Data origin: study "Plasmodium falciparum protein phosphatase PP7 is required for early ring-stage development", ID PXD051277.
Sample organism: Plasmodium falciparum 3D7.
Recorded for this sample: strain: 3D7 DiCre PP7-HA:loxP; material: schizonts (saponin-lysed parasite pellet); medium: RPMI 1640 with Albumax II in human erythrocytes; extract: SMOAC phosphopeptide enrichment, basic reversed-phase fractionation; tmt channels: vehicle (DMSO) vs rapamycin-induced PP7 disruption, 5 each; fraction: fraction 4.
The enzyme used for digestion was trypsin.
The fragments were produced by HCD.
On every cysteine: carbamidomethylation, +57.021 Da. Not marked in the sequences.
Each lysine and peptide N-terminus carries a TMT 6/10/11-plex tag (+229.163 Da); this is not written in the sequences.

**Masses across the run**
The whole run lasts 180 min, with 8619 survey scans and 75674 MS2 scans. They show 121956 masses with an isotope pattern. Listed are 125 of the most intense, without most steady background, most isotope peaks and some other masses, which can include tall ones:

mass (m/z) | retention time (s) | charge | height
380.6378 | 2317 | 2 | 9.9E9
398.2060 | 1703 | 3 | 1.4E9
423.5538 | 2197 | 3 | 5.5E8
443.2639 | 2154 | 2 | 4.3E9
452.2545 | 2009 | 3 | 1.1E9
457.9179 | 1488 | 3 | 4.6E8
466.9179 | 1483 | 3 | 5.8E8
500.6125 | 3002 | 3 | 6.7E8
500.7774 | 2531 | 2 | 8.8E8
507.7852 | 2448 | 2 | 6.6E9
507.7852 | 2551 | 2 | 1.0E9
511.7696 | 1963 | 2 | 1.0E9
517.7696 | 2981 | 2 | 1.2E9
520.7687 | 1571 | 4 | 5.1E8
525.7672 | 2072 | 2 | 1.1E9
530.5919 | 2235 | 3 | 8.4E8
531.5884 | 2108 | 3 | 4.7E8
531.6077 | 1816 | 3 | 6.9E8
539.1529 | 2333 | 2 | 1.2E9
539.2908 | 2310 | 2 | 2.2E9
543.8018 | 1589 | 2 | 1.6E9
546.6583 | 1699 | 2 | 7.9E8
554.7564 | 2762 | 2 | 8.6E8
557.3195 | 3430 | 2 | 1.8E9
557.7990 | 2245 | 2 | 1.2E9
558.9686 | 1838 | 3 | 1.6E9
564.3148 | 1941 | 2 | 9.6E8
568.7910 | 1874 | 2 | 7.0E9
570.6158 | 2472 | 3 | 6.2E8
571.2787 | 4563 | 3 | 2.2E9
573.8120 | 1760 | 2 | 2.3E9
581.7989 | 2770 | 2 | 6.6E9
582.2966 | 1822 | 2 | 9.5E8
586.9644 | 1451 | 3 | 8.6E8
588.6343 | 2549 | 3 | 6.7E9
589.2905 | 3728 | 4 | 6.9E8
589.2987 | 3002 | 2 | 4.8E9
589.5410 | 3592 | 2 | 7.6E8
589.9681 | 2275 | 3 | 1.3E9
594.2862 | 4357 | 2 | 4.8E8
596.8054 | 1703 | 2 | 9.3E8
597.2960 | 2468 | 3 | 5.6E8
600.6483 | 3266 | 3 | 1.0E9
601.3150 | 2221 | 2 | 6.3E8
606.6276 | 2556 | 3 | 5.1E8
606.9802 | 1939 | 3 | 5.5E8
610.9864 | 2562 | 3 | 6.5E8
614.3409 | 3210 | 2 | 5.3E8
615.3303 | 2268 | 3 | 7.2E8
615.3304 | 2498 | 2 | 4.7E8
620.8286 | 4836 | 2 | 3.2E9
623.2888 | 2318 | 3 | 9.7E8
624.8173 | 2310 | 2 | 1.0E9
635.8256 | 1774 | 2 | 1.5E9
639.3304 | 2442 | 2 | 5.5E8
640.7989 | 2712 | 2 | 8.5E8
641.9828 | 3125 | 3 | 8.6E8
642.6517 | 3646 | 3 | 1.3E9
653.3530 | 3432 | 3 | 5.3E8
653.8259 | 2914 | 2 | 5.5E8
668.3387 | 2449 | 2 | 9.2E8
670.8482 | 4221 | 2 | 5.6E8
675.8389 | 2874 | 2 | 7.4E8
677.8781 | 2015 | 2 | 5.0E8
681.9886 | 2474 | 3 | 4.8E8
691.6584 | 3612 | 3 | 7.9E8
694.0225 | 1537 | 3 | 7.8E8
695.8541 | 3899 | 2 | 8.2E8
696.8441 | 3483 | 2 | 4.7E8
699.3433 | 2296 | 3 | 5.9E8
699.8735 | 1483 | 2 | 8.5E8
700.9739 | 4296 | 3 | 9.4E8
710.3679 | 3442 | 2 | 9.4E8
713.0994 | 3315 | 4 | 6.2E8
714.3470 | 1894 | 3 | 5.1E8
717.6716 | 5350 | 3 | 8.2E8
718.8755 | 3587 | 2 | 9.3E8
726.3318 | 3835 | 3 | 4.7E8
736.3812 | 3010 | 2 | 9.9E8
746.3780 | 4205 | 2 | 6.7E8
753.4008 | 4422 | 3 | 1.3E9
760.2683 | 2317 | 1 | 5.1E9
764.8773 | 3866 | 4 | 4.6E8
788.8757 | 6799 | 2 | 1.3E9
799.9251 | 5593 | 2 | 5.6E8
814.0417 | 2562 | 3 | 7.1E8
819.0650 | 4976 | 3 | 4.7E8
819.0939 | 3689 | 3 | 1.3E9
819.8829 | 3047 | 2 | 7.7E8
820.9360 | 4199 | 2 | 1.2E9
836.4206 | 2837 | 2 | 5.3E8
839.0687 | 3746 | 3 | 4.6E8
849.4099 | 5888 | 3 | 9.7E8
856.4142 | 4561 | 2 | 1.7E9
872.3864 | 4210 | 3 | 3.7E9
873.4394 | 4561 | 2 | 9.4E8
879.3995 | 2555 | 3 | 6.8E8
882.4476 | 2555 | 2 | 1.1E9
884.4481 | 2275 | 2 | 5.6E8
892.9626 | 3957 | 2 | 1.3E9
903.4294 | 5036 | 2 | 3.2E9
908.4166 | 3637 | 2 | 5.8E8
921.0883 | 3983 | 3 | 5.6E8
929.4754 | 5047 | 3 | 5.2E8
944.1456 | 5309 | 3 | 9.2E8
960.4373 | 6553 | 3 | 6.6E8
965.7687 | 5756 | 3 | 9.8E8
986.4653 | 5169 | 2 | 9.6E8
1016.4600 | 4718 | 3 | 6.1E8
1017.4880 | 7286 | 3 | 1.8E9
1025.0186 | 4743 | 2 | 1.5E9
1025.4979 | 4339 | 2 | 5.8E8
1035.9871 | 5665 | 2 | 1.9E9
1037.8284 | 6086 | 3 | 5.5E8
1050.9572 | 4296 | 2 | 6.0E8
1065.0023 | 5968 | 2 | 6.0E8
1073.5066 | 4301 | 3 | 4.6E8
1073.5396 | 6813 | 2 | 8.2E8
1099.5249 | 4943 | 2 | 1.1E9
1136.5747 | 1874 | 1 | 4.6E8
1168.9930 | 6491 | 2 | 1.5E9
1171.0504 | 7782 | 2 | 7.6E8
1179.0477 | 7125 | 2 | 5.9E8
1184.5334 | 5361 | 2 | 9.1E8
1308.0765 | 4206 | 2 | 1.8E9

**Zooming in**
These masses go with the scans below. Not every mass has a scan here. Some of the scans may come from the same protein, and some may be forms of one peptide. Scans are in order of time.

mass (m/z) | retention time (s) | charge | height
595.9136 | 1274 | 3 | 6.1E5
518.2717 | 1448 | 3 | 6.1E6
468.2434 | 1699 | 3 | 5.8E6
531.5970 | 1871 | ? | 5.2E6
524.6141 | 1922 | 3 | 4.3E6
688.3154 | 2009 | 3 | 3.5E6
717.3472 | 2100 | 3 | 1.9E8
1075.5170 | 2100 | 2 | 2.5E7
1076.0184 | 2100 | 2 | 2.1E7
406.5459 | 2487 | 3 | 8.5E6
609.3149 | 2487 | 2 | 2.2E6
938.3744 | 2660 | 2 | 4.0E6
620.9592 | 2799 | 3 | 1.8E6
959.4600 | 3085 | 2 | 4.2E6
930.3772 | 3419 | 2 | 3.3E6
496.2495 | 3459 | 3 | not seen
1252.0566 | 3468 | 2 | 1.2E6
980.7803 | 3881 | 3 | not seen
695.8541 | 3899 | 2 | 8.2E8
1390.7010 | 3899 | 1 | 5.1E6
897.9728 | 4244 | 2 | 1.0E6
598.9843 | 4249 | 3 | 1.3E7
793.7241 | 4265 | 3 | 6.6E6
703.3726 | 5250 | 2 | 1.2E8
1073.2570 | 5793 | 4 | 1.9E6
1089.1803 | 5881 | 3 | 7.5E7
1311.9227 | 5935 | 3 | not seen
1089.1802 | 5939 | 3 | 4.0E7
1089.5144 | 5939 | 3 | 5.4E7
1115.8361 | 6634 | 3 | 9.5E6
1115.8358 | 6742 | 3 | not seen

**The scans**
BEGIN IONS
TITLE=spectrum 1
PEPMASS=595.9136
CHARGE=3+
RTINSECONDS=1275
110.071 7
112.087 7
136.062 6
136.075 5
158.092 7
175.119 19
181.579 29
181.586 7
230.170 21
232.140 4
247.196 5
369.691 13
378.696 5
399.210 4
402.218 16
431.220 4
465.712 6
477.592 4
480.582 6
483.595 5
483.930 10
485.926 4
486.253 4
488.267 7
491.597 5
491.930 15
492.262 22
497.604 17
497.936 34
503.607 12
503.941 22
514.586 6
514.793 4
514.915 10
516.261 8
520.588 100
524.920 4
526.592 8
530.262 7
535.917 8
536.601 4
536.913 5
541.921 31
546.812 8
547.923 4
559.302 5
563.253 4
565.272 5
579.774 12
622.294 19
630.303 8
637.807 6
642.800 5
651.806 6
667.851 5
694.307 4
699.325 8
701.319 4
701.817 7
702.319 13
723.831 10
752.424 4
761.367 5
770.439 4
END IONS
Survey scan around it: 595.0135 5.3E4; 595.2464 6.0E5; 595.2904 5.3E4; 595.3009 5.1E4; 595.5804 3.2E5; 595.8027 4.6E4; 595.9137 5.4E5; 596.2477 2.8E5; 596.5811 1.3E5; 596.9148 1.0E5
Top hit: GDNNS(+79.97)M(+15.99)RGGYSM(+15.99)R (confidence 25%); alternatively GDNNSM(+15.99)RGGYS(+79.97)M(+15.99)R (confidence 20%); alternatively GDNNSM(+15.99)RGGY(+79.97)SM(+15.99)R (confidence 20%); alternatively something unlisted (confidence 35%)
Source protein: Uncharacterized protein (PF3D7_0807600, C0H4S8), if the peptide is right
Assigned peaks, taking the likeliest candidate:
112.087 imm R-NH3
136.075 imm Y
158.092 y1-NH3
175.119 y1
230.170 tag ion
402.218 b2
488.267 a3
516.261 b3
563.253 p-H3PO4³⁺
565.272 y5-CH4SO
622.294 y6-CH4SO
630.303 b4
699.325 b5-H3PO4

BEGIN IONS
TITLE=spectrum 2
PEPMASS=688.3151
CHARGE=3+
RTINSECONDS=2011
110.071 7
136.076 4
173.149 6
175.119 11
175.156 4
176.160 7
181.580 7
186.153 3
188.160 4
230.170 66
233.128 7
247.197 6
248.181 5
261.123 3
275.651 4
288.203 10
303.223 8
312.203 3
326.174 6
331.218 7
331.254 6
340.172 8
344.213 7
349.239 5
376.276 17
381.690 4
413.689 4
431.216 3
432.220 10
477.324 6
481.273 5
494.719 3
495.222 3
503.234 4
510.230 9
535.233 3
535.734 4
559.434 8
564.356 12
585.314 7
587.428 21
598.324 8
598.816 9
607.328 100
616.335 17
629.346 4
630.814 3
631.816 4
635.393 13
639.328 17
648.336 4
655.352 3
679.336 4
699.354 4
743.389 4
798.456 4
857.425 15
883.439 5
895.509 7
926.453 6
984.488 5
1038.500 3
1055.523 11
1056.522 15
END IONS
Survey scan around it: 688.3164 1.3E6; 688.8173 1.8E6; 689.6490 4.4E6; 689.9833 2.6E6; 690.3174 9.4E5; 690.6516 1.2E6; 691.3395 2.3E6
Top hit: NHS(+79.97)EM(+15.99)QDPYASTK with an M+1 precursor (confidence 99%)
Source protein: Uncharacterized protein (PF3D7_0807600, C0H4S8)
Assigned peaks:
110.071 imm H
136.076 imm Y
230.170 tag ion
275.651 b3-H3PO4²⁺
340.172 b4-H3PO4²⁺
344.213 b1
376.276 y1
413.689 b5-H3PO4²⁺
477.324 y2
481.273 b2
535.233 b7-H3PO4²⁺
535.734 b7-H3PO4²⁺ isotope
564.356 y3
635.393 y4
679.336 b4-H3PO4
798.456 y5
895.509 y6

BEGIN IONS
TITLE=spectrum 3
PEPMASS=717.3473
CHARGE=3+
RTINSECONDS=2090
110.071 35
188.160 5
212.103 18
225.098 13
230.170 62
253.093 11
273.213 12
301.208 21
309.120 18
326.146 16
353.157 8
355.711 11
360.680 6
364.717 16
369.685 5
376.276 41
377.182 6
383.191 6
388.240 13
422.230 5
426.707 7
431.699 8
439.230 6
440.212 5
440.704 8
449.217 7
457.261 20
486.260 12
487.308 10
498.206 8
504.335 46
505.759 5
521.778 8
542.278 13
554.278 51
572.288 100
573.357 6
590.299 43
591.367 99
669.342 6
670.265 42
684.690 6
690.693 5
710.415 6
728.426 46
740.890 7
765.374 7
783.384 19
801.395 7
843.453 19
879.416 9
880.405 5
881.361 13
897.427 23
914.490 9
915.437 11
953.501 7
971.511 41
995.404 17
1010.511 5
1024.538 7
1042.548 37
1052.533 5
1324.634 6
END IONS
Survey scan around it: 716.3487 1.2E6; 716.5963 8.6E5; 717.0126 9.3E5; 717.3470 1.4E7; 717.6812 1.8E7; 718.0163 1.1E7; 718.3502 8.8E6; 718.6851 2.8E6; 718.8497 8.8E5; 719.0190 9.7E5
Top hit: ASS(+79.97)DPNNLAGADHSQK (confidence 98%)
Source protein: LEM3/CDC50 family protein, putative (PF3D7_1029400, Q8IJB1)
Assigned peaks:
110.071 imm H
212.103 internal-PN
225.098 internal-HS
230.170 tag ion
253.093 internal-DH
273.213 a1
301.208 b1
326.146 internal-PNN
353.157 internal-HSQ
355.711 y4-H2O²⁺
364.717 y4²⁺
376.276 y1
388.240 b2
422.230 y5²⁺
439.230 internal-PNNL
457.261 b3-H3PO4
486.260 y7²⁺
487.308 y2-NH3
504.335 y2
521.778 y8²⁺
572.288 b4-H3PO4
573.357 y3-H2O
591.367 y3
669.342 b5-H3PO4
670.265 b4
684.690 p-H3PO4³⁺
710.415 y4-H2O
728.426 y4
740.890 y12²⁺
783.384 b6-H3PO4
843.453 y5
881.361 b6
897.427 b7-H3PO4
914.490 y6
953.501 y7-H2O
971.511 y7
995.404 b7
1010.511 b8-H3PO4
1024.538 y8-H2O
1042.548 y8
1324.634 b12-H3PO4

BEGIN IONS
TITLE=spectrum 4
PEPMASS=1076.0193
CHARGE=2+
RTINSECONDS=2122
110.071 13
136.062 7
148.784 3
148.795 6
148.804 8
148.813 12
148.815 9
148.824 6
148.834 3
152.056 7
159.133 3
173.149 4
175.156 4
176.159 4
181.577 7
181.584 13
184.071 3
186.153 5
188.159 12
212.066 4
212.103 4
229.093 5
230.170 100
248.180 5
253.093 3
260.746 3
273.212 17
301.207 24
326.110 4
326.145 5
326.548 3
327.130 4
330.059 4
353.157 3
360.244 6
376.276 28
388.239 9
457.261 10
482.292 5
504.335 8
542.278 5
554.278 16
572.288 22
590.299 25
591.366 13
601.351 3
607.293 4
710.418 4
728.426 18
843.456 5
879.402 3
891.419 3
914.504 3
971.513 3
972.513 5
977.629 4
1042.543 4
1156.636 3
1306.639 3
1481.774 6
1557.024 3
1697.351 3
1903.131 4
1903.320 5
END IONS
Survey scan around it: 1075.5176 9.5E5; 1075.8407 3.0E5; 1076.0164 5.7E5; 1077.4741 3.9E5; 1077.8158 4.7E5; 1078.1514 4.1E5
Top hit: ASS(+79.97)DPNNLAGADHSQK with an M+1 precursor (confidence 98%)
Source protein: LEM3/CDC50 family protein, putative (PF3D7_1029400, Q8IJB1)
Assigned peaks:
110.071 imm H
230.170 tag ion
273.212 a1
301.207 b1
326.145 internal-PNN
327.130 internal-DPN
353.157 internal-HSQ
360.244 a2
376.276 y1
388.239 b2
457.261 b3-H3PO4
504.335 y2
572.288 b4-H3PO4
591.366 y3
710.418 y4-H2O
728.426 y4
843.456 y5
971.513 y7
972.513 y7 isotope
1042.543 y8

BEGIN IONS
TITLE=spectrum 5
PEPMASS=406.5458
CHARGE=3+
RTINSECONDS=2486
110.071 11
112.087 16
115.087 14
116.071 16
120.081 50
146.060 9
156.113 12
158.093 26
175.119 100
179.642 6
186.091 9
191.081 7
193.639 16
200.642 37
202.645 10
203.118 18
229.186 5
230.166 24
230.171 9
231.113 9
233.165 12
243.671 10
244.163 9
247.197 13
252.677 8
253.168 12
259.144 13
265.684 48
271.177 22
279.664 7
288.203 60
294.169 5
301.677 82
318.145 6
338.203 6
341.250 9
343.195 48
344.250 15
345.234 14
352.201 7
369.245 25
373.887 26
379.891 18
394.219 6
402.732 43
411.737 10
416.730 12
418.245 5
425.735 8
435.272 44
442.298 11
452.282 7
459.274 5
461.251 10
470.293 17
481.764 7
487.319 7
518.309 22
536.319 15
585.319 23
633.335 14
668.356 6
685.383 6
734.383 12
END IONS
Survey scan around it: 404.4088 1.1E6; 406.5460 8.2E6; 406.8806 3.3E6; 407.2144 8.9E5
Top hit: RTDT(+79.97)FLR (confidence 99%)
Source protein: LEM3/CDC50 family protein, putative (PF3D7_1029400, Q8IJB1)
Assigned peaks:
112.087 imm R-NH3
120.081 imm F
158.093 y1-NH3
175.119 y1
193.639 b1²⁺
230.171 tag ion
244.163 b2²⁺
271.177 y2-NH3
288.203 y2
301.677 b3²⁺
343.195 b4-H3PO4²⁺
373.887 p-H3PO4³⁺
416.730 b5-H3PO4²⁺
418.245 y3-NH3
435.272 y3
470.293 b2-NH3
487.319 b2
518.309 y4-H3PO4
585.319 b3-NH3
633.335 y5-H3PO4
685.383 b4-H3PO4
734.383 y6-H3PO4

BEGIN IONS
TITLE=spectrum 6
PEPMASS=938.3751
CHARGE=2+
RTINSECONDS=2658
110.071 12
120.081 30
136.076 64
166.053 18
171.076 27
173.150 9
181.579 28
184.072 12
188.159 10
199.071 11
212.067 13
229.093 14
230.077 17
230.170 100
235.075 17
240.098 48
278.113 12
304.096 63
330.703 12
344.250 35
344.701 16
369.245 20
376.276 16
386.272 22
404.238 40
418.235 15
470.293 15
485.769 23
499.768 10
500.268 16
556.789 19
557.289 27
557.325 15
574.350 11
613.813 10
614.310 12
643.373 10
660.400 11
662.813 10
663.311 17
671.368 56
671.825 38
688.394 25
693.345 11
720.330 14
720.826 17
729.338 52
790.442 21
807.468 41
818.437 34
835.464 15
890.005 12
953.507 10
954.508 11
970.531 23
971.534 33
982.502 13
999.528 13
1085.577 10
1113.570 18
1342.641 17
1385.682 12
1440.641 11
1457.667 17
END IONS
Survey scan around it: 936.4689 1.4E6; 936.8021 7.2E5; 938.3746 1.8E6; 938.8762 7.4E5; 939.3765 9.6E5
Top hit: RTSNFYNNDDSS(+79.97)M(+15.99) (confidence 90%); alternatively RTSNFYNNDDS(+79.97)SM(+15.99) (confidence 5%)
Source protein: Uncharacterized protein (PF3D7_0807600, C0H4S8)
Assigned peaks, taking the likeliest candidate:
120.081 imm F
136.076 imm Y
166.053 y1
230.170 tag ion
235.075 y2-H3PO4
386.272 b1
470.293 b2-NH3
499.768 b6²⁺
556.789 b7²⁺
557.325 b3-NH3
574.350 b3
613.813 b8²⁺
614.310 b8²⁺ isotope
660.400 a4
662.813 b9-NH3²⁺
671.368 b4-NH3
688.394 b4
720.330 b10-NH3²⁺
720.826 b10-NH3²⁺ isotope
807.468 a5
818.437 b5-NH3
835.464 b5

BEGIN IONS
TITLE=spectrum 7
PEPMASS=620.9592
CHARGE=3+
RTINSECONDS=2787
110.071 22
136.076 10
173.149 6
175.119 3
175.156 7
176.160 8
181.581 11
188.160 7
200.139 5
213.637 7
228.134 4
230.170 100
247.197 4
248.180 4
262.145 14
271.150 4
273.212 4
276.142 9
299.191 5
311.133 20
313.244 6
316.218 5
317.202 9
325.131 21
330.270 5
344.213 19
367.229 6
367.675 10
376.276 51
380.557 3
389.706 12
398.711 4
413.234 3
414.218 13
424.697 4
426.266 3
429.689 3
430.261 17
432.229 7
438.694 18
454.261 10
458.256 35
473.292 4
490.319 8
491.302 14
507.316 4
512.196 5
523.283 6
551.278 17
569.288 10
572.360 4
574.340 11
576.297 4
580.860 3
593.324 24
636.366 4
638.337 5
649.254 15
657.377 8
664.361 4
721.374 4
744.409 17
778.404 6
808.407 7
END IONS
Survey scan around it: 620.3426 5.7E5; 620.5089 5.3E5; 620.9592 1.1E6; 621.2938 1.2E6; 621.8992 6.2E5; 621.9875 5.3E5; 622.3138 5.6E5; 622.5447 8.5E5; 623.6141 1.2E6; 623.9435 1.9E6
Top hit: S(+79.97)DHINISM(+15.99)M(+15.99)DK (confidence 95%)
Source protein: LEM3/CDC50 family protein, putative (PF3D7_1029400, Q8IJB1)
Assigned peaks:
110.071 imm H
230.170 tag ion
276.142 b3-H3PO4²⁺
325.131 b3²⁺
376.276 y1
389.706 b5-H3PO4²⁺
414.218 b2-H3PO4
429.689 b5-H2O²⁺
438.694 b5²⁺
473.292 y2-H2O
491.302 y2
512.196 b2
551.278 b3-H3PO4
574.340 y3-CH4SO
638.337 y3
649.254 b3
664.361 b4-H3PO4
721.374 y4-CH4SO
778.404 b5-H3PO4
808.407 y5-CH4SO

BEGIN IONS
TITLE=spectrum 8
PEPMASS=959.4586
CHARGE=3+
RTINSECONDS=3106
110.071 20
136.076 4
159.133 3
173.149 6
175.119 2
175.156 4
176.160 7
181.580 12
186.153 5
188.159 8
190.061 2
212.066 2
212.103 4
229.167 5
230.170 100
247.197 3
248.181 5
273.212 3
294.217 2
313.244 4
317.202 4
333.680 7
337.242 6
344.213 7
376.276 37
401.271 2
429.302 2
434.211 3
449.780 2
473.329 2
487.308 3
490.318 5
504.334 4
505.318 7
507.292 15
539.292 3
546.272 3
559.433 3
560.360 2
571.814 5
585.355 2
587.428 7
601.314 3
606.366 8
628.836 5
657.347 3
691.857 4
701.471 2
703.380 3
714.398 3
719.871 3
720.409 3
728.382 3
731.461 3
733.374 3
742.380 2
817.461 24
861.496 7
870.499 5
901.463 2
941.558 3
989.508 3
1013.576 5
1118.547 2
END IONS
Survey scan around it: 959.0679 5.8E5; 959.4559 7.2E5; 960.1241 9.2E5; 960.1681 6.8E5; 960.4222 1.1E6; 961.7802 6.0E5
Top hit: KNM(+15.99)NDENGS(+79.97)TIEGDPNTEK (confidence 60%); alternatively KNM(+15.99)NDENGST(+79.97)IEGDPNTEK (confidence 40%)
Source protein: Uncharacterized protein (PF3D7_0807600, C0H4S8)
Assigned peaks, taking the likeliest candidate:
230.170 tag ion
294.217 b1²⁺
376.276 y1
487.308 y2-H2O
505.318 y2
539.292 b5²⁺
559.433 a1
587.428 b1
606.366 y3
701.471 b2
703.380 y4-NH3
720.409 y4
817.461 y5
989.508 y7
1013.576 b5-CH4SO
1118.547 y8

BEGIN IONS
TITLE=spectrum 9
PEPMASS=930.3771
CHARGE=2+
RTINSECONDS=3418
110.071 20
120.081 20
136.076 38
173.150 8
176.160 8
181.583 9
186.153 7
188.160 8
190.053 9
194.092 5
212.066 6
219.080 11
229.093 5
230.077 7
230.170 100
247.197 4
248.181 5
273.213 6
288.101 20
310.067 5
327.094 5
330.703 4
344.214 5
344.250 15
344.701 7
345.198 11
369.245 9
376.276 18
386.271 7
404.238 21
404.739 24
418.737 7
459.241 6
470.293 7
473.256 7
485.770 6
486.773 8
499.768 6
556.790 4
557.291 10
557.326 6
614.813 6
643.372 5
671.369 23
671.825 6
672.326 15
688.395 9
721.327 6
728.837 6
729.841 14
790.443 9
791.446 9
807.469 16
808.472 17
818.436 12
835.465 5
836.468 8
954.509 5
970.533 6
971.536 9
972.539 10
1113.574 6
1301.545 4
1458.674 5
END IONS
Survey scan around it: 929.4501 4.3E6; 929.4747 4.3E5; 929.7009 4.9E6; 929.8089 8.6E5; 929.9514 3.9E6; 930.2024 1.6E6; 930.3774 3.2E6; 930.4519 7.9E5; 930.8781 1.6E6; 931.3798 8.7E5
Against scan 6, this peptide measures about 16.00 Da lighter. Shared peaks include scan 6's b1, b4, b5, b6²⁺ and b7²⁺.
Top hit: RTSNFYNNDDSS(+79.97)M (confidence 80%); alternatively RTSNFYNNDDS(+79.97)SM (confidence 20%)
Source protein: Uncharacterized protein (PF3D7_0807600, C0H4S8)
Assigned peaks, taking the likeliest candidate:
120.081 imm F
136.076 imm Y
219.080 y2-H3PO4
230.170 tag ion
386.271 b1
470.293 b2-NH3
499.768 b6²⁺
556.790 b7²⁺
557.326 b3-NH3
671.369 b4-NH3
688.395 b4
728.837 b10²⁺
807.469 a5
818.436 b5-NH3
835.465 b5

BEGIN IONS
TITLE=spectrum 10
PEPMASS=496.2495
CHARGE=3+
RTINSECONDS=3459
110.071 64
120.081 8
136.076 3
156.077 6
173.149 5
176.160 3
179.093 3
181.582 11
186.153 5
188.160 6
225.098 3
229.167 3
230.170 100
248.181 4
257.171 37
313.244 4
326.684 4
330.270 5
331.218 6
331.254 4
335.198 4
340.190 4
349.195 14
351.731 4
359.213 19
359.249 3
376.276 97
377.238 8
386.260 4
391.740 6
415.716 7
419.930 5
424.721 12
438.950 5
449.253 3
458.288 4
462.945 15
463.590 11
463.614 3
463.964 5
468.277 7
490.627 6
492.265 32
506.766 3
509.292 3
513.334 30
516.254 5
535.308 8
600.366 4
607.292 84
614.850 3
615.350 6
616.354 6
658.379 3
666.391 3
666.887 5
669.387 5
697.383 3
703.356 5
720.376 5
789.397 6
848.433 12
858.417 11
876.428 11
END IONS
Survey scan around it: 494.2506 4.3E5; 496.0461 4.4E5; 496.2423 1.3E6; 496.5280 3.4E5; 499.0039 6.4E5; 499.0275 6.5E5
Top hit: FDDLS(+79.97)SHK (confidence 98%)
Source protein: LEM3/CDC50 family protein, putative (PF3D7_1029400, Q8IJB1)
Assigned peaks:
110.071 imm H
120.081 imm F
225.098 internal-SH
230.170 tag ion
257.171 y2²⁺
335.198 y4-H3PO4²⁺
359.249 y1-NH3
376.276 y1
377.238 b1
391.740 y5-H3PO4²⁺
449.253 y6-H3PO4²⁺
463.590 p-H3PO4³⁺
492.265 b2
506.766 y7-H3PO4²⁺
513.334 y2
600.366 y3
607.292 b3
669.387 y4-H3PO4
720.376 b4
789.397 b5-H3PO4
876.428 b6-H3PO4

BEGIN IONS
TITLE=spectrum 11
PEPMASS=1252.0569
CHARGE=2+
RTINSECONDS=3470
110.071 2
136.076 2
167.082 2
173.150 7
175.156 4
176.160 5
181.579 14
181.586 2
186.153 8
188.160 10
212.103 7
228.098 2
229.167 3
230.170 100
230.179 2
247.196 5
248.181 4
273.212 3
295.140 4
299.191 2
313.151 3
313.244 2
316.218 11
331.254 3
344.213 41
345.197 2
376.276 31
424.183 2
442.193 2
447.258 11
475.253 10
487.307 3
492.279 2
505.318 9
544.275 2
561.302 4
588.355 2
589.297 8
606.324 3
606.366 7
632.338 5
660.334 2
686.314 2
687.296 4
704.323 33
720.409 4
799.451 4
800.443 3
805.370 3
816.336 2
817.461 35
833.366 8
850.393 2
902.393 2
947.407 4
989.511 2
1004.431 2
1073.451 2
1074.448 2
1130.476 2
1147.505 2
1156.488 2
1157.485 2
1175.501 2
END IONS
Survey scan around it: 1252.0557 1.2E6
Top hit: NMNDENGS(+79.97)TIEGDPNTEK (confidence 65%); alternatively NMNDENGST(+79.97)IEGDPNTEK (confidence 35%)
Source protein: Uncharacterized protein (PF3D7_0807600, C0H4S8)
Assigned peaks, taking the likeliest candidate:
212.103 internal-PN
230.170 tag ion
295.140 internal-PNT-H2O
313.151 internal-PNT
316.218 a1
344.213 b1
376.276 y1
442.193 internal-PNTE
447.258 a2
475.253 b2
487.307 y2-H2O
505.318 y2
561.302 a3
588.355 y3-H2O
589.297 b3
606.366 y3
686.314 b4-H2O
687.296 b4-NH3
704.323 b4
720.409 y4
799.451 y5-H2O
805.370 a5
816.336 b5-NH3
817.461 y5
833.366 b5
947.407 b6
989.511 y7
1004.431 b7
1073.451 b8-H3PO4
1074.448 b8-H3PO4 isotope

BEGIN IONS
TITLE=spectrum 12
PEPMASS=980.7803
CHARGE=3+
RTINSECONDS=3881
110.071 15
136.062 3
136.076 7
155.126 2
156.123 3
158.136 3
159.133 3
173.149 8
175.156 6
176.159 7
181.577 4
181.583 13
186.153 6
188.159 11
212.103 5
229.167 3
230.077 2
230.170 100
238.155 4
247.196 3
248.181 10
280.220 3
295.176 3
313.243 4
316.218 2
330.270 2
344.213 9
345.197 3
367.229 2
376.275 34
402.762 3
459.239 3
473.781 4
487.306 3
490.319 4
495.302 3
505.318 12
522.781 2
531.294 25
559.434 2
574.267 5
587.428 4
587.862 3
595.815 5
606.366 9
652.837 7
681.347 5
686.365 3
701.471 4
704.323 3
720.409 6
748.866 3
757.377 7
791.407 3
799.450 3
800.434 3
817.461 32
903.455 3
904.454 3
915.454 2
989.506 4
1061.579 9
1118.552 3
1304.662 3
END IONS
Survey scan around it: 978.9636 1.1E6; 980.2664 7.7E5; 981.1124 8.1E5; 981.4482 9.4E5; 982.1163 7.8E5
Top hit: KNMNDENGS(+79.97)T(+79.97)IEGDPNTEK (confidence 99%)
Source protein: Uncharacterized protein (PF3D7_0807600, C0H4S8)
Assigned peaks:
230.170 tag ion
295.176 y3-NH3²⁺
376.275 y1
473.781 b4²⁺
487.306 y2-H2O
505.318 y2
522.781 b5-NH3²⁺
531.294 b5²⁺
559.434 a1
587.428 b1
595.815 b6²⁺
606.366 y3
652.837 b7²⁺
681.347 b8²⁺
701.471 b2
720.409 y4
799.450 y5-H2O
800.434 y5-NH3
817.461 y5
915.454 y6-NH3
989.506 y7
1061.579 b5
1118.552 y8
1304.662 b7

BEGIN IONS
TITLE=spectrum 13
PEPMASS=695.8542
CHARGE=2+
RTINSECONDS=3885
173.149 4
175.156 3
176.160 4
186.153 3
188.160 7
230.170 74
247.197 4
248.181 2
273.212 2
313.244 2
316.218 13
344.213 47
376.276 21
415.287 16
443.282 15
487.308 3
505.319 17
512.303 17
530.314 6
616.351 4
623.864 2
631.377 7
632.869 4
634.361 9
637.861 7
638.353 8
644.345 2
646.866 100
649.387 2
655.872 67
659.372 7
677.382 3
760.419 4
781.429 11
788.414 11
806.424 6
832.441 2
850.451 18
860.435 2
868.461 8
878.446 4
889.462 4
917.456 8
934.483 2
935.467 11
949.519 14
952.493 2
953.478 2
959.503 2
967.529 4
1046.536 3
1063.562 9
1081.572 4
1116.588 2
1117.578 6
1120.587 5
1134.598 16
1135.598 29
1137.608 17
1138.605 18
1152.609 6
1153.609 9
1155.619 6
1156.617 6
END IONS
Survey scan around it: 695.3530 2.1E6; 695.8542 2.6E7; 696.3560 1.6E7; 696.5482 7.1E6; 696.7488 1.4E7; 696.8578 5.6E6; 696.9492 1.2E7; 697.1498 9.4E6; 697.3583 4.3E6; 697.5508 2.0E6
Top hit: NVS(+79.97)FEEK (confidence 99%)
Source protein: LEM3/CDC50 family protein, putative (PF3D7_1029400, Q8IJB1)
Assigned peaks:
230.170 tag ion
316.218 a1
344.213 b1
376.276 y1
415.287 a2
443.282 b2
487.308 y2-H2O
505.319 y2
512.303 b3-H3PO4
616.351 y3-H2O
634.361 y3
646.866 p-H3PO4²⁺
659.372 b4-H3PO4
781.429 y4
788.414 b5-H3PO4
850.451 y5-H3PO4
917.456 b6-H3PO4
949.519 y6-H3PO4

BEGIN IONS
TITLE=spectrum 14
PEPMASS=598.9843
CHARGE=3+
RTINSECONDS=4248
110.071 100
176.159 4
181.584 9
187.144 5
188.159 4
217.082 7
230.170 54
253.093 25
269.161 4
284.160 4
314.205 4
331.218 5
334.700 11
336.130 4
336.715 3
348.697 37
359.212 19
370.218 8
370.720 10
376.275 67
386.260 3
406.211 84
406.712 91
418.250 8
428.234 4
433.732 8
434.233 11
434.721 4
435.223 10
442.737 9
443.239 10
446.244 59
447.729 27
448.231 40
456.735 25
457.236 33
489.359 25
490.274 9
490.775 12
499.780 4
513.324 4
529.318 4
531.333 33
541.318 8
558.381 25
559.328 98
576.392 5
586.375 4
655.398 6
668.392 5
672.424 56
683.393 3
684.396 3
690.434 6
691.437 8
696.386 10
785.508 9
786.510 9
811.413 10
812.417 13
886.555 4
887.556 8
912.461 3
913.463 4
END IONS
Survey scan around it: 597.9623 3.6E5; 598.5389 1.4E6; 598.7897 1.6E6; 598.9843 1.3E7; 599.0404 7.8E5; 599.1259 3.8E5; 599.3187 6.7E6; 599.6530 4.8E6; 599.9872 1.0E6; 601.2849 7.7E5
Top hit: ESIHDTINS(+79.97)LK (confidence 98%)
Source protein: Uncharacterized protein (PF3D7_0807600, C0H4S8)
Assigned peaks:
110.071 imm H
217.082 internal-DT
230.170 tag ion
253.093 internal-HD
331.218 a1
336.715 y4-H3PO4²⁺
348.697 b4²⁺
359.212 b1
376.275 y1
406.211 b5²⁺
418.250 a2
428.234 b2-H2O
433.732 y5-NH3²⁺
446.244 b2
447.729 b6-H2O²⁺
456.735 b6²⁺
489.359 y2
531.333 a3
541.318 b3-H2O
558.381 y3-H3PO4
559.328 b3
668.392 a4
672.424 y4-H3PO4
696.386 b4
785.508 y5-H3PO4
811.413 b5
886.555 y6-H3PO4
912.461 b6
913.463 b6 isotope

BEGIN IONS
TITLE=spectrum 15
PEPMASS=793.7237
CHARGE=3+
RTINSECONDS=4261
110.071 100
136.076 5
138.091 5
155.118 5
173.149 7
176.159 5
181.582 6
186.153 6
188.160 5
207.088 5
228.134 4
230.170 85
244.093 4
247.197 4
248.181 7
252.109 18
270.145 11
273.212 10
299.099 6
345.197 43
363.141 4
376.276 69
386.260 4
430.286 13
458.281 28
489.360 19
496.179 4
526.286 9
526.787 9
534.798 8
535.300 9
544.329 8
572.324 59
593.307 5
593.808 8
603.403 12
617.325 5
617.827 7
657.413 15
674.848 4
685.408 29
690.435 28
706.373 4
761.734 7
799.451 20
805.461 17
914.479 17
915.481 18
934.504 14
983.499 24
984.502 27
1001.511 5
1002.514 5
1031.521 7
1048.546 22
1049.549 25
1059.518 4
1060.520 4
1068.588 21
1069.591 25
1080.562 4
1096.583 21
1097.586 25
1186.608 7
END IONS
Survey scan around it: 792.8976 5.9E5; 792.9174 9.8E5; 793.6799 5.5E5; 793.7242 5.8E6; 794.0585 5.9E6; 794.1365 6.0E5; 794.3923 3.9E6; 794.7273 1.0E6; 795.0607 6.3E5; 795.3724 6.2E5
Top hit: DININDS(+79.97)IHNEDSNIK (confidence 99%)
Source protein: LITAF-like zinc finger protein, putative (PF3D7_0412000, Q9U0H0)
Assigned peaks:
110.071 imm H
228.134 internal-IN
230.170 tag ion
244.093 internal-NE
252.109 internal-HN
345.197 b1
376.276 y1
430.286 a2
458.281 b2
489.360 y2
496.179 internal-HNED
544.329 a3
572.324 b3
593.307 y8²⁺
603.403 y3
617.325 b9-H3PO4²⁺
617.827 b9-H3PO4²⁺ isotope
657.413 a4
685.408 b4
690.435 y4
799.451 b5
805.461 y5
914.479 b6
915.481 b6 isotope
934.504 y6
983.499 b7-H3PO4
984.502 b7-H3PO4 isotope
1031.521 y7-NH3
1048.546 y7
1049.549 y7 isotope
1096.583 b8-H3PO4
1097.586 b8-H3PO4 isotope

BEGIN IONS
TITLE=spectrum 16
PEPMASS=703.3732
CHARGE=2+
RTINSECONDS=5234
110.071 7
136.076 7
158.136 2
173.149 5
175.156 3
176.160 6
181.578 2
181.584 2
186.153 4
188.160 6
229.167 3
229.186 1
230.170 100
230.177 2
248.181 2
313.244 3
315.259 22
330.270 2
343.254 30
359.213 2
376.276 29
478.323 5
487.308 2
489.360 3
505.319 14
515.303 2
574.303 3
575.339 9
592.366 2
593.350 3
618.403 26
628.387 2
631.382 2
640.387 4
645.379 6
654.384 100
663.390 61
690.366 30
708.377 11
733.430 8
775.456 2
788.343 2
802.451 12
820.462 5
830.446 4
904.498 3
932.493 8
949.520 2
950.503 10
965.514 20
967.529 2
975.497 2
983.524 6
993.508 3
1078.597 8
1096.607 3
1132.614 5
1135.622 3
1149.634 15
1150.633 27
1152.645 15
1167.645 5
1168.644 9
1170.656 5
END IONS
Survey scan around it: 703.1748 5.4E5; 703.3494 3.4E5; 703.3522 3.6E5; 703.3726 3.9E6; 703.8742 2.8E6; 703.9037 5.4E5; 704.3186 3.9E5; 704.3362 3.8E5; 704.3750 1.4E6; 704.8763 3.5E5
Top hit: LYS(+79.97)DIEK (confidence 99%)
Source protein: LEM3/CDC50 family protein, putative (PF3D7_1029400, Q8IJB1)
Assigned peaks:
136.076 imm Y
230.170 tag ion
315.259 a1
343.254 b1
376.276 y1
478.323 a2
487.308 y2-H2O
505.319 y2
575.339 b3-H3PO4
618.403 y3
654.384 p-H3PO4²⁺
690.366 b4-H3PO4
733.430 y4
788.343 b4
802.451 y5-H3PO4
932.493 b6-H3PO4
965.514 y6-H3PO4

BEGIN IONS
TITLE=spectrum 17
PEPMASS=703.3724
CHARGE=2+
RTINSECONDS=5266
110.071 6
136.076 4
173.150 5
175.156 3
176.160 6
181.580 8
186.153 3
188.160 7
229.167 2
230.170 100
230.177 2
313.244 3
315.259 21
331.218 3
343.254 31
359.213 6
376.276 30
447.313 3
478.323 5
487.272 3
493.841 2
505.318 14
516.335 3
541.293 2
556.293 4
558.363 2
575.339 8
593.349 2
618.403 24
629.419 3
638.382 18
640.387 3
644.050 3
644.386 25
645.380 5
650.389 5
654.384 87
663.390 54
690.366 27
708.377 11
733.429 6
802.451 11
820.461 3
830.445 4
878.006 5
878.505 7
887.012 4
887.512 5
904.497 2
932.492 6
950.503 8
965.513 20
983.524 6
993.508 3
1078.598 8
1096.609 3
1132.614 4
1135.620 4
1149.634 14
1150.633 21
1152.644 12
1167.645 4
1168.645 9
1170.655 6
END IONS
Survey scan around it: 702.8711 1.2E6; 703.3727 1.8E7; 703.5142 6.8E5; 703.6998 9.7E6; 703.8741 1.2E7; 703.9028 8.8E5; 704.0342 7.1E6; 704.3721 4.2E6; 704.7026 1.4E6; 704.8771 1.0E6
Same precursor as scan 16. Recurring here: scan 16's b1, y1, y2, y3 and y4.
Top hit: LYS(+79.97)DIEK (confidence 99%)
Source protein: LEM3/CDC50 family protein, putative (PF3D7_1029400, Q8IJB1)
Assigned peaks:
136.076 imm Y
230.170 tag ion
315.259 a1
343.254 b1
376.276 y1
478.323 a2
505.318 y2
575.339 b3-H3PO4
618.403 y3
654.384 p-H3PO4²⁺
690.366 b4-H3PO4
733.429 y4
802.451 y5-H3PO4
932.492 b6-H3PO4
965.513 y6-H3PO4

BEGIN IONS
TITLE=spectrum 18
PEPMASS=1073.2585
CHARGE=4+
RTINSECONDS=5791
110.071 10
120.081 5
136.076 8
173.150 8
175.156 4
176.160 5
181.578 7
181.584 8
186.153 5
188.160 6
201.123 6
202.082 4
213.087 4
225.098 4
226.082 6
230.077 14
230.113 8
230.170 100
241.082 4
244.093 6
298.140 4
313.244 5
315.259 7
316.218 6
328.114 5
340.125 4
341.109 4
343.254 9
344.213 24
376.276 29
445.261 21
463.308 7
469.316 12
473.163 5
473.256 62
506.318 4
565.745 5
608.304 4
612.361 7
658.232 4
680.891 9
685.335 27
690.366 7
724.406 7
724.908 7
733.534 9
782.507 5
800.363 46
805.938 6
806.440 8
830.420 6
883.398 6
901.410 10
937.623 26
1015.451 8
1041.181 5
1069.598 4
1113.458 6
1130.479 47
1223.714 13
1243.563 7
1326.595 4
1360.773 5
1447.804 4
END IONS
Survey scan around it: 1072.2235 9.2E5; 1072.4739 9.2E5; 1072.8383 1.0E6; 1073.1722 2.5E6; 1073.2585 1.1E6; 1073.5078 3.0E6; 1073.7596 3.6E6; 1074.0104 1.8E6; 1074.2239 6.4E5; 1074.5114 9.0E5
Top hit: NEPDDTNDLTQNDIS(+79.97)LNDNEIYSHGNDGFKK (confidence 60%); alternatively NEPDDTNDLT(+79.97)QNDISLNDNEIYSHGNDGFKK (confidence 40%)
Source protein: Uncharacterized protein (PF3D7_0807600, C0H4S8)
Assigned peaks, taking the likeliest candidate:
110.071 imm H
120.081 imm F
136.076 imm Y
202.082 internal-ND-CO
213.087 internal-PD
225.098 internal-SH
226.082 internal-NE-H2O
230.077 internal-ND
230.113 internal-TQ
230.170 tag ion
244.093 internal-NE
316.218 a1
328.114 internal-PDD
344.213 b1
376.276 y1
445.261 a2
469.316 y4²⁺
473.163 internal-NDNE
473.256 b2
612.361 y7²⁺
658.232 internal-PDDTND
680.891 y8²⁺
685.335 b4
724.406 y9²⁺
724.908 y9²⁺ isotope
733.534 y2
800.363 b5
805.938 y10²⁺
806.440 y10²⁺ isotope
883.398 b6-H2O
901.410 b6
937.623 y4
1015.451 b7
1113.458 b8-NH3
1130.479 b8
1223.714 y7
1243.563 b9
1326.595 b10-H2O
1360.773 y8
1447.804 y9

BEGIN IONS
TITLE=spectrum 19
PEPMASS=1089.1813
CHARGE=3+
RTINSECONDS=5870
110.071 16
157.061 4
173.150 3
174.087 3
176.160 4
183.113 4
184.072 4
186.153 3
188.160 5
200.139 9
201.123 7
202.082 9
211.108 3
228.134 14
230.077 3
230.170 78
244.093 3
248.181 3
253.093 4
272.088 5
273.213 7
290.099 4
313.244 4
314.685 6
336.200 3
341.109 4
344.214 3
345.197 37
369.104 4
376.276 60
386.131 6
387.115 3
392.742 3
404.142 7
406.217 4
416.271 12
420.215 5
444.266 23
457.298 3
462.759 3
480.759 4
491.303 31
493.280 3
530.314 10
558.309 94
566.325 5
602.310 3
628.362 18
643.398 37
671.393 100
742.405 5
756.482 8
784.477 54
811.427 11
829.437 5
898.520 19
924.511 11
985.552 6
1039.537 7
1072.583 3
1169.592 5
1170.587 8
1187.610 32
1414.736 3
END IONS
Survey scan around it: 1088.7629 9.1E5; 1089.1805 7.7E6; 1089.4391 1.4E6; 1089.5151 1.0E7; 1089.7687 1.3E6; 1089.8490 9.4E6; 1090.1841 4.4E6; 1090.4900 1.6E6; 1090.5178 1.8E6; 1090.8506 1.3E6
Top hit: DVNLINSSDINLEDNNEDIS(+79.97)NHDK (confidence 99%)
Source protein: Uncharacterized protein (PF3D7_0807600, C0H4S8)
Assigned peaks:
110.071 imm H
174.087 internal-NS-CO
184.072 internal-NS-H2O
200.139 internal-NL-CO
202.082 internal-NS
228.134 internal-NL
230.077 internal-DN
230.170 tag ion
244.093 internal-NE
253.093 internal-HD
272.088 internal-SSD-H2O
290.099 internal-SSD
314.685 y3²⁺
345.197 b1
376.276 y1
404.142 internal-NSSD
406.217 y5-H3PO4²⁺
416.271 a2
444.266 b2
462.759 y6-H3PO4²⁺
491.303 y2
530.314 a3
558.309 b3
628.362 y3
643.398 a4
671.393 b4
742.405 y4
756.482 a5
784.477 b5
811.427 y5-H3PO4
898.520 b6
924.511 y6-H3PO4
985.552 b7
1039.537 y7-H3PO4
1072.583 b8
1169.592 b9-H2O
1170.587 b9-NH3
1187.610 b9
1414.736 b11

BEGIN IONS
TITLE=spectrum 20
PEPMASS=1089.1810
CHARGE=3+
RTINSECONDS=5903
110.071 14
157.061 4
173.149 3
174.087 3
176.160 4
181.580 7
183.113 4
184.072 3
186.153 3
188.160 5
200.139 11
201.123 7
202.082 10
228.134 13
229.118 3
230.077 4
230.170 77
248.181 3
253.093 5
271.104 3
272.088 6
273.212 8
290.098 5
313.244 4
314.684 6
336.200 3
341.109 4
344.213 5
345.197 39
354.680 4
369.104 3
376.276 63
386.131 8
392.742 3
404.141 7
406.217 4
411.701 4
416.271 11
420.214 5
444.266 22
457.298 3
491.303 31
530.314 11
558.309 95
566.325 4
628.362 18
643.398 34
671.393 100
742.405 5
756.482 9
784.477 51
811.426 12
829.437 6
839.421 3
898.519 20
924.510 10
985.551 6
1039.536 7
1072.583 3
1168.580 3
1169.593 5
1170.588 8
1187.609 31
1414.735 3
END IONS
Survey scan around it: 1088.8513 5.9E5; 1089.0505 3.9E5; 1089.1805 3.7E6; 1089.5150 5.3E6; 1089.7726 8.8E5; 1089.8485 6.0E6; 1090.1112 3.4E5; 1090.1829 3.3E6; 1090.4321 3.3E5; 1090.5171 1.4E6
Same precursor as scan 19. Shared peaks include scan 19's b8, b9, b11, y1, y2, y3, y3²⁺ and y4.
Top hit: DVNLINSSDINLEDNNEDIS(+79.97)NHDK (confidence 99%)
Source protein: Uncharacterized protein (PF3D7_0807600, C0H4S8)
Assigned peaks:
110.071 imm H
174.087 internal-NS-CO
184.072 internal-NS-H2O
200.139 internal-NL-CO
201.123 internal-DI-CO
202.082 internal-NS
228.134 internal-NL
229.118 internal-DI
230.077 internal-DN
230.170 tag ion
253.093 internal-HD
272.088 internal-SSD-H2O
290.098 internal-SSD
314.684 y3²⁺
345.197 b1
376.276 y1
404.141 internal-NSSD
406.217 y5-H3PO4²⁺
416.271 a2
444.266 b2
491.303 y2
530.314 a3
558.309 b3
628.362 y3
643.398 a4
671.393 b4
742.405 y4
756.482 a5
784.477 b5
811.426 y5-H3PO4
898.519 b6
924.510 y6-H3PO4
985.551 b7
1039.536 y7-H3PO4
1072.583 b8
1168.580 y8-H3PO4
1169.593 b9-H2O
1170.588 b9-NH3
1187.609 b9
1414.735 b11

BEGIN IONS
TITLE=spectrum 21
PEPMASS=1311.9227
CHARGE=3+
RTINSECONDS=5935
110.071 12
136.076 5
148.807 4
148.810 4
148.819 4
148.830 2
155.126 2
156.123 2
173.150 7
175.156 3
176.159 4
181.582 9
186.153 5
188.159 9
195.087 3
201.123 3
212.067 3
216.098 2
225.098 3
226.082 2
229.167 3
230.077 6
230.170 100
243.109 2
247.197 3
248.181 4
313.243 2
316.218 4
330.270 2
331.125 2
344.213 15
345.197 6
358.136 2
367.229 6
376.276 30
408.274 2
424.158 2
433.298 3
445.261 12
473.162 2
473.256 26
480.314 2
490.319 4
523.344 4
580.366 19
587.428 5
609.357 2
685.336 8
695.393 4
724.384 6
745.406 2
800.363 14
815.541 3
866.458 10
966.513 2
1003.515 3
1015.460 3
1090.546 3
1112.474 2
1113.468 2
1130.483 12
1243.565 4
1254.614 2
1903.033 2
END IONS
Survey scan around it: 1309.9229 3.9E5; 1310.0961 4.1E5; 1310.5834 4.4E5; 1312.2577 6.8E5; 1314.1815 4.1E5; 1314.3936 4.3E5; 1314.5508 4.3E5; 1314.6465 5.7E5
Top hit: NEPDDTNDLT(+79.97)QNDISLNDNEIYSHGNDGFK with an M+1 precursor (confidence 35%); alternatively NEPDDTNDLTQNDIS(+79.97)LNDNEIYSHGNDGFK with an M+1 precursor (confidence 30%); alternatively NEPDDTNDLTQNDISLNDNEIY(+79.97)SHGNDGFK with an M+1 precursor (confidence 20%); alternatively something unlisted (confidence 15%)
Source protein: Uncharacterized protein (PF3D7_0807600, C0H4S8)
Assigned peaks, taking the likeliest candidate:
110.071 imm H
136.076 imm Y
195.087 internal-HG
201.123 internal-IS
216.098 internal-TN
225.098 internal-SH
230.077 internal-ND
230.170 tag ion
243.109 internal-QN
316.218 a1
331.125 internal-DTN
344.213 b1
358.136 internal-QND
376.276 y1
424.158 internal-HGND
445.261 a2
473.162 internal-NDNE
473.256 b2
523.344 y2
580.366 y3
685.336 b4
695.393 y4
800.363 b5
866.458 y6
1003.515 y7
1015.460 b7
1090.546 y8
1112.474 b8-H2O
1113.468 b8-H2O isotope
1130.483 b8
1243.565 b9

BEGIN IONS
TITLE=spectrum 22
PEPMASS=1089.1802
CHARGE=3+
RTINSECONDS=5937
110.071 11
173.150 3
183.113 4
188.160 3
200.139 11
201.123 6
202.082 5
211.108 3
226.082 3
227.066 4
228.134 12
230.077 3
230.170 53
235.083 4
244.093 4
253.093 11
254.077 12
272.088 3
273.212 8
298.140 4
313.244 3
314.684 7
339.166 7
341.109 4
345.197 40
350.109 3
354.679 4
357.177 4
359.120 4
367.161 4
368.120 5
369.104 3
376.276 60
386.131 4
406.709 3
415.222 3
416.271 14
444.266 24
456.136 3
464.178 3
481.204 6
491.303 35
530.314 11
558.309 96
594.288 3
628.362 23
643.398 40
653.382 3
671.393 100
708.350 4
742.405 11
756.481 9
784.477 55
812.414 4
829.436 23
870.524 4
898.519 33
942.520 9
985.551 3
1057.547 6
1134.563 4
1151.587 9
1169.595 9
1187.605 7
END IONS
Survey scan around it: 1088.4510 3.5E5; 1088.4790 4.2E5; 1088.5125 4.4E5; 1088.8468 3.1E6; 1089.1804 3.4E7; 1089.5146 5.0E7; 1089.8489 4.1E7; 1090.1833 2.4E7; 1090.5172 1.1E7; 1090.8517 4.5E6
The same precursor as scan 20. A modification may sit on another residue here, which would move the fragments between the two sites. Recurring here: that scan's b5, b6, b7, y1, y2, y3, y3²⁺ and y4.
Top hit: DVNLINSS(+79.97)DINLEDNNEDISNHDK (confidence 95%)
Source protein: Uncharacterized protein (PF3D7_0807600, C0H4S8)
Assigned peaks:
110.071 imm H
183.113 internal-IS-H2O
200.139 internal-NL-CO
201.123 internal-IS
202.082 internal-NS
226.082 internal-NE-H2O
228.134 internal-NL
230.077 internal-DN
230.170 tag ion
244.093 internal-NE
253.093 internal-HD
314.684 y3²⁺
339.166 internal-NLE-H2O
341.109 internal-EDN-H2O
345.197 b1
357.177 internal-NLE
359.120 internal-EDN
376.276 y1
406.709 y5-NH3²⁺
415.222 y5²⁺
416.271 a2
444.266 b2
491.303 y2
530.314 a3
558.309 b3
628.362 y3
643.398 a4
653.382 b4-H2O
671.393 b4
742.405 y4
756.481 a5
784.477 b5
812.414 y5-NH3
829.436 y5
870.524 a6
898.519 b6
942.520 y6
985.551 b7
1057.547 y7
1169.595 b9-H3PO4

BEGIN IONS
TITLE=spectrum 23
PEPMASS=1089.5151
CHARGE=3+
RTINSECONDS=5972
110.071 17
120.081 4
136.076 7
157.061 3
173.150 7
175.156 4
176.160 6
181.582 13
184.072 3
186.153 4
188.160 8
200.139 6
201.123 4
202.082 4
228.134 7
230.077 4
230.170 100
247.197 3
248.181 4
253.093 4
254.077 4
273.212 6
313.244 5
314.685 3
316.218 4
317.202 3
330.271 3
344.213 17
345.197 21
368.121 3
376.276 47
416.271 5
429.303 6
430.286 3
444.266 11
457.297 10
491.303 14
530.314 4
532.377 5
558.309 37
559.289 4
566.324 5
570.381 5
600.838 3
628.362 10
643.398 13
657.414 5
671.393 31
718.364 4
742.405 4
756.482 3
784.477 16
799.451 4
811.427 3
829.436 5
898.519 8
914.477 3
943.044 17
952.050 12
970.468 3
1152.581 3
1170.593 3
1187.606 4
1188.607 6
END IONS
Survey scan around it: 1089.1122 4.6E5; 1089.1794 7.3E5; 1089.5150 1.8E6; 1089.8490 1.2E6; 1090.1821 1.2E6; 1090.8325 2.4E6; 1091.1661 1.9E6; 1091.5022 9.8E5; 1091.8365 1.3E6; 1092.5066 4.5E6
Top hit: DVNLINSSDINLEDNNEDIS(+79.97)NHDK with an M+1 precursor (confidence 40%); alternatively DVNLINSS(+79.97)DINLEDNNEDISNHDK with an M+1 precursor (confidence 30%); alternatively DVNLINS(+79.97)SDINLEDNNEDISNHDK with an M+1 precursor (confidence 25%)
Source protein: Uncharacterized protein (PF3D7_0807600, C0H4S8)
Assigned peaks, taking the likeliest candidate:
110.071 imm H
184.072 internal-NS-H2O
200.139 internal-NL-CO
202.082 internal-NS
228.134 internal-NL
230.077 internal-DN
230.170 tag ion
253.093 internal-HD
314.685 y3²⁺
317.202 a1
345.197 b1
376.276 y1
416.271 a2
444.266 b2
491.303 y2
530.314 a3
558.309 b3
628.362 y3
643.398 a4
671.393 b4
742.405 y4
756.482 a5
784.477 b5
811.427 y5-H3PO4
898.519 b6
1170.593 b9-NH3
1187.606 b9
1188.607 b9 isotope

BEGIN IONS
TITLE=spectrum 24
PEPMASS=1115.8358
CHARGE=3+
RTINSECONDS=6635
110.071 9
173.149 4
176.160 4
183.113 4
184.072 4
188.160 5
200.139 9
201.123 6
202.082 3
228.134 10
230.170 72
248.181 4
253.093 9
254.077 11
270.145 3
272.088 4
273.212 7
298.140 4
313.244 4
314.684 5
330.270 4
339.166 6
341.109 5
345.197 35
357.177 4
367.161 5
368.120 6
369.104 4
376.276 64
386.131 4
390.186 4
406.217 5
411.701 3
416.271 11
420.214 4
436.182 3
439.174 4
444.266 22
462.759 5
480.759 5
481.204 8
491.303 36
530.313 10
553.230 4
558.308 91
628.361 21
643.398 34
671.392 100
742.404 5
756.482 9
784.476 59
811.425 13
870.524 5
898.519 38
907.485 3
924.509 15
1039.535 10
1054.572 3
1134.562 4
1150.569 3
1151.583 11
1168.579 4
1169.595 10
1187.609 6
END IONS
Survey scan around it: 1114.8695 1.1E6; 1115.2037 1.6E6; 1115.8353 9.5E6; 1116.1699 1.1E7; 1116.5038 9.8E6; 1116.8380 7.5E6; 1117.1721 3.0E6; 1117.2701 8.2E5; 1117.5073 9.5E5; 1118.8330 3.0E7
Relative to scan 19, the neutral mass is about 79.96 Da heavier. Shared peaks include scan 19's b4, b5, b6, y1, y2, y3, y3²⁺ and y4.
Top hit: DVNLINSS(+79.97)DINLEDNNEDIS(+79.97)NHDK (confidence 75%); alternatively DVNLINS(+79.97)SDINLEDNNEDIS(+79.97)NHDK (confidence 25%)
Source protein: Uncharacterized protein (PF3D7_0807600, C0H4S8)
Assigned peaks, taking the likeliest candidate:
110.071 imm H
184.072 internal-NS-H2O
200.139 internal-NL-CO
202.082 internal-NS
228.134 internal-NL
230.170 tag ion
253.093 internal-HD
314.684 y3²⁺
339.166 internal-NLE-H2O
345.197 b1
357.177 internal-NLE
376.276 y1
406.217 y5-H3PO4²⁺
416.271 a2
444.266 b2
462.759 y6-H3PO4²⁺
491.303 y2
530.313 a3
558.308 b3
628.361 y3
643.398 a4
671.392 b4
742.404 y4
756.482 a5
784.476 b5
811.425 y5-H3PO4
870.524 a6
898.519 b6
924.509 y6-H3PO4
1039.535 y7-H3PO4
1054.572 b8-H3PO4
1168.579 y8-H3PO4
1169.595 b9-H3PO4

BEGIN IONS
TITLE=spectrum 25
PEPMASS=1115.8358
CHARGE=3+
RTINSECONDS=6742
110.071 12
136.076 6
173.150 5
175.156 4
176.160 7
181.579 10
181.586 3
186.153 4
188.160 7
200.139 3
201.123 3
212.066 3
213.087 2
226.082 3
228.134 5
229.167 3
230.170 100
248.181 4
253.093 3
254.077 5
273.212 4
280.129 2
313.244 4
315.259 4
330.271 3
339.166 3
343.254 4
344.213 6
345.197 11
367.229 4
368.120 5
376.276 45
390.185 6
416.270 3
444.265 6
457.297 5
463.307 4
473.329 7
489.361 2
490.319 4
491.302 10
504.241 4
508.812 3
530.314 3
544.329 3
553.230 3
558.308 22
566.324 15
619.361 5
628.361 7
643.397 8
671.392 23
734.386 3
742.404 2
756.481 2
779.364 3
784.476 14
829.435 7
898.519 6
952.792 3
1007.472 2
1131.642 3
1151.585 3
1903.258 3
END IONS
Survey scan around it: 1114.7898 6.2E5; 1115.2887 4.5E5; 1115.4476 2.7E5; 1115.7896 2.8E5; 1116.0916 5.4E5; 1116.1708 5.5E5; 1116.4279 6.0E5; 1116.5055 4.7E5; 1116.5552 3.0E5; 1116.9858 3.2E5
Compared with scan 19, the neutral mass is about 79.96 Da heavier. The peaks in common include that scan's b3, b4, b5, b6, y1, y2, y3 and y4.
Top hit: DVNLINS(+79.97)S(+79.97)DINLEDNNEDISNHDK (confidence 85%); alternatively something unlisted (confidence 15%)
Source protein: Uncharacterized protein (PF3D7_0807600, C0H4S8)
Assigned peaks:
110.071 imm H
230.170 tag ion
345.197 b1
376.276 y1
416.270 a2
444.265 b2
491.302 y2
530.314 a3
558.308 b3
628.361 y3
643.397 a4
671.392 b4
742.404 y4
756.481 a5
784.476 b5
829.435 y5
898.519 b6

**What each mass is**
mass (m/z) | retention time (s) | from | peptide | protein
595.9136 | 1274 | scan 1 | GDNNS(+79.97)M(+15.99)RGGYSM(+15.99)R (only a guess) | Uncharacterized protein (C0H4S8), if the peptide is right
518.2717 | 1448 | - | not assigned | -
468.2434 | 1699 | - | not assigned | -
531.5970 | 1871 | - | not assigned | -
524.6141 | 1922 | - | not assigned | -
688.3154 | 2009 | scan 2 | NHS(+79.97)EM(+15.99)QDPYASTK with an M+1 precursor | Uncharacterized protein (C0H4S8)
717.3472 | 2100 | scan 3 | ASS(+79.97)DPNNLAGADHSQK | LEM3/CDC50 family protein, putative (Q8IJB1)
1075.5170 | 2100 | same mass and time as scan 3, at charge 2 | ASS(+79.97)DPNNLAGADHSQK | LEM3/CDC50 family protein, putative (Q8IJB1)
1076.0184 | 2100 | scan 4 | ASS(+79.97)DPNNLAGADHSQK with an M+1 precursor | LEM3/CDC50 family protein, putative (Q8IJB1)
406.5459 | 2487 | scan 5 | RTDT(+79.97)FLR | LEM3/CDC50 family protein, putative (Q8IJB1)
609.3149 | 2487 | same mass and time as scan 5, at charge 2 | RTDT(+79.97)FLR | LEM3/CDC50 family protein, putative (Q8IJB1)
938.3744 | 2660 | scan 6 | RTSNFYNNDDSS(+79.97)M(+15.99) (site uncertain) | Uncharacterized protein (C0H4S8)
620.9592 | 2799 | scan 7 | S(+79.97)DHINISM(+15.99)M(+15.99)DK | LEM3/CDC50 family protein, putative (Q8IJB1)
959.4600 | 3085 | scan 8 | KNM(+15.99)NDENGS(+79.97)TIEGDPNTEK (site uncertain) | Uncharacterized protein (C0H4S8)
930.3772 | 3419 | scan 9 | RTSNFYNNDDSS(+79.97)M (site uncertain) | Uncharacterized protein (C0H4S8)
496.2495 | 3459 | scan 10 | FDDLS(+79.97)SHK | LEM3/CDC50 family protein, putative (Q8IJB1)
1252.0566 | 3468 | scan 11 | NMNDENGS(+79.97)TIEGDPNTEK (site uncertain) | Uncharacterized protein (C0H4S8)
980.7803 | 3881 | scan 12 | KNMNDENGS(+79.97)T(+79.97)IEGDPNTEK | Uncharacterized protein (C0H4S8)
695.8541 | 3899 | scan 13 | NVS(+79.97)FEEK | LEM3/CDC50 family protein, putative (Q8IJB1)
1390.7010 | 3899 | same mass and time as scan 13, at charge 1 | NVS(+79.97)FEEK | LEM3/CDC50 family protein, putative (Q8IJB1)
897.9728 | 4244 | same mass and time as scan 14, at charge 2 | ESIHDTINS(+79.97)LK | Uncharacterized protein (C0H4S8)
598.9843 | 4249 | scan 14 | ESIHDTINS(+79.97)LK | Uncharacterized protein (C0H4S8)
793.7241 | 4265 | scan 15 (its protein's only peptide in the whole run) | DININDS(+79.97)IHNEDSNIK | LITAF-like zinc finger protein, putative (Q9U0H0) (rests on one peptide)
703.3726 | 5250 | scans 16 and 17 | LYS(+79.97)DIEK | LEM3/CDC50 family protein, putative (Q8IJB1)
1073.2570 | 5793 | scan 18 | NEPDDTNDLTQNDIS(+79.97)LNDNEIYSHGNDGFKK (site uncertain) | Uncharacterized protein (C0H4S8)
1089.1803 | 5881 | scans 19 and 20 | DVNLINSSDINLEDNNEDIS(+79.97)NHDK | Uncharacterized protein (C0H4S8)
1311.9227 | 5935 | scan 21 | NEPDDTNDLT(+79.97)QNDISLNDNEIYSHGNDGFK with an M+1 precursor (site uncertain) | Uncharacterized protein (C0H4S8)
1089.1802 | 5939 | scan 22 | DVNLINSS(+79.97)DINLEDNNEDISNHDK | Uncharacterized protein (C0H4S8)
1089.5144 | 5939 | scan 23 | DVNLINSSDINLEDNNEDIS(+79.97)NHDK with an M+1 precursor (site uncertain) | Uncharacterized protein (C0H4S8)
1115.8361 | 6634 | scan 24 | DVNLINSS(+79.97)DINLEDNNEDIS(+79.97)NHDK (site uncertain) | Uncharacterized protein (C0H4S8)
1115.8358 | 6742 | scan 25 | DVNLINS(+79.97)S(+79.97)DINLEDNNEDISNHDK | Uncharacterized protein (C0H4S8)

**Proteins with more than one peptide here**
- Scans 2, 6, 8, 9, 11, 12, 14, 18, 19, 20, 21, 22, 23, 24 and 25: 8 peptides of Uncharacterized protein (PF3D7_0807600, C0H4S8). These scans cover residues 2-20, 251-292, 414-437, 1270-1282 and 1322-1334 of its 1334 residues. Scan 1 may belong here too.
- Scans 3, 4, 5, 7, 10, 13, 16 and 17: 6 peptides of LEM3/CDC50 family protein, putative (PF3D7_1029400, Q8IJB1). These scans cover residues 60-73, 78-96, 98-104 and 479-494 of its 501 residues.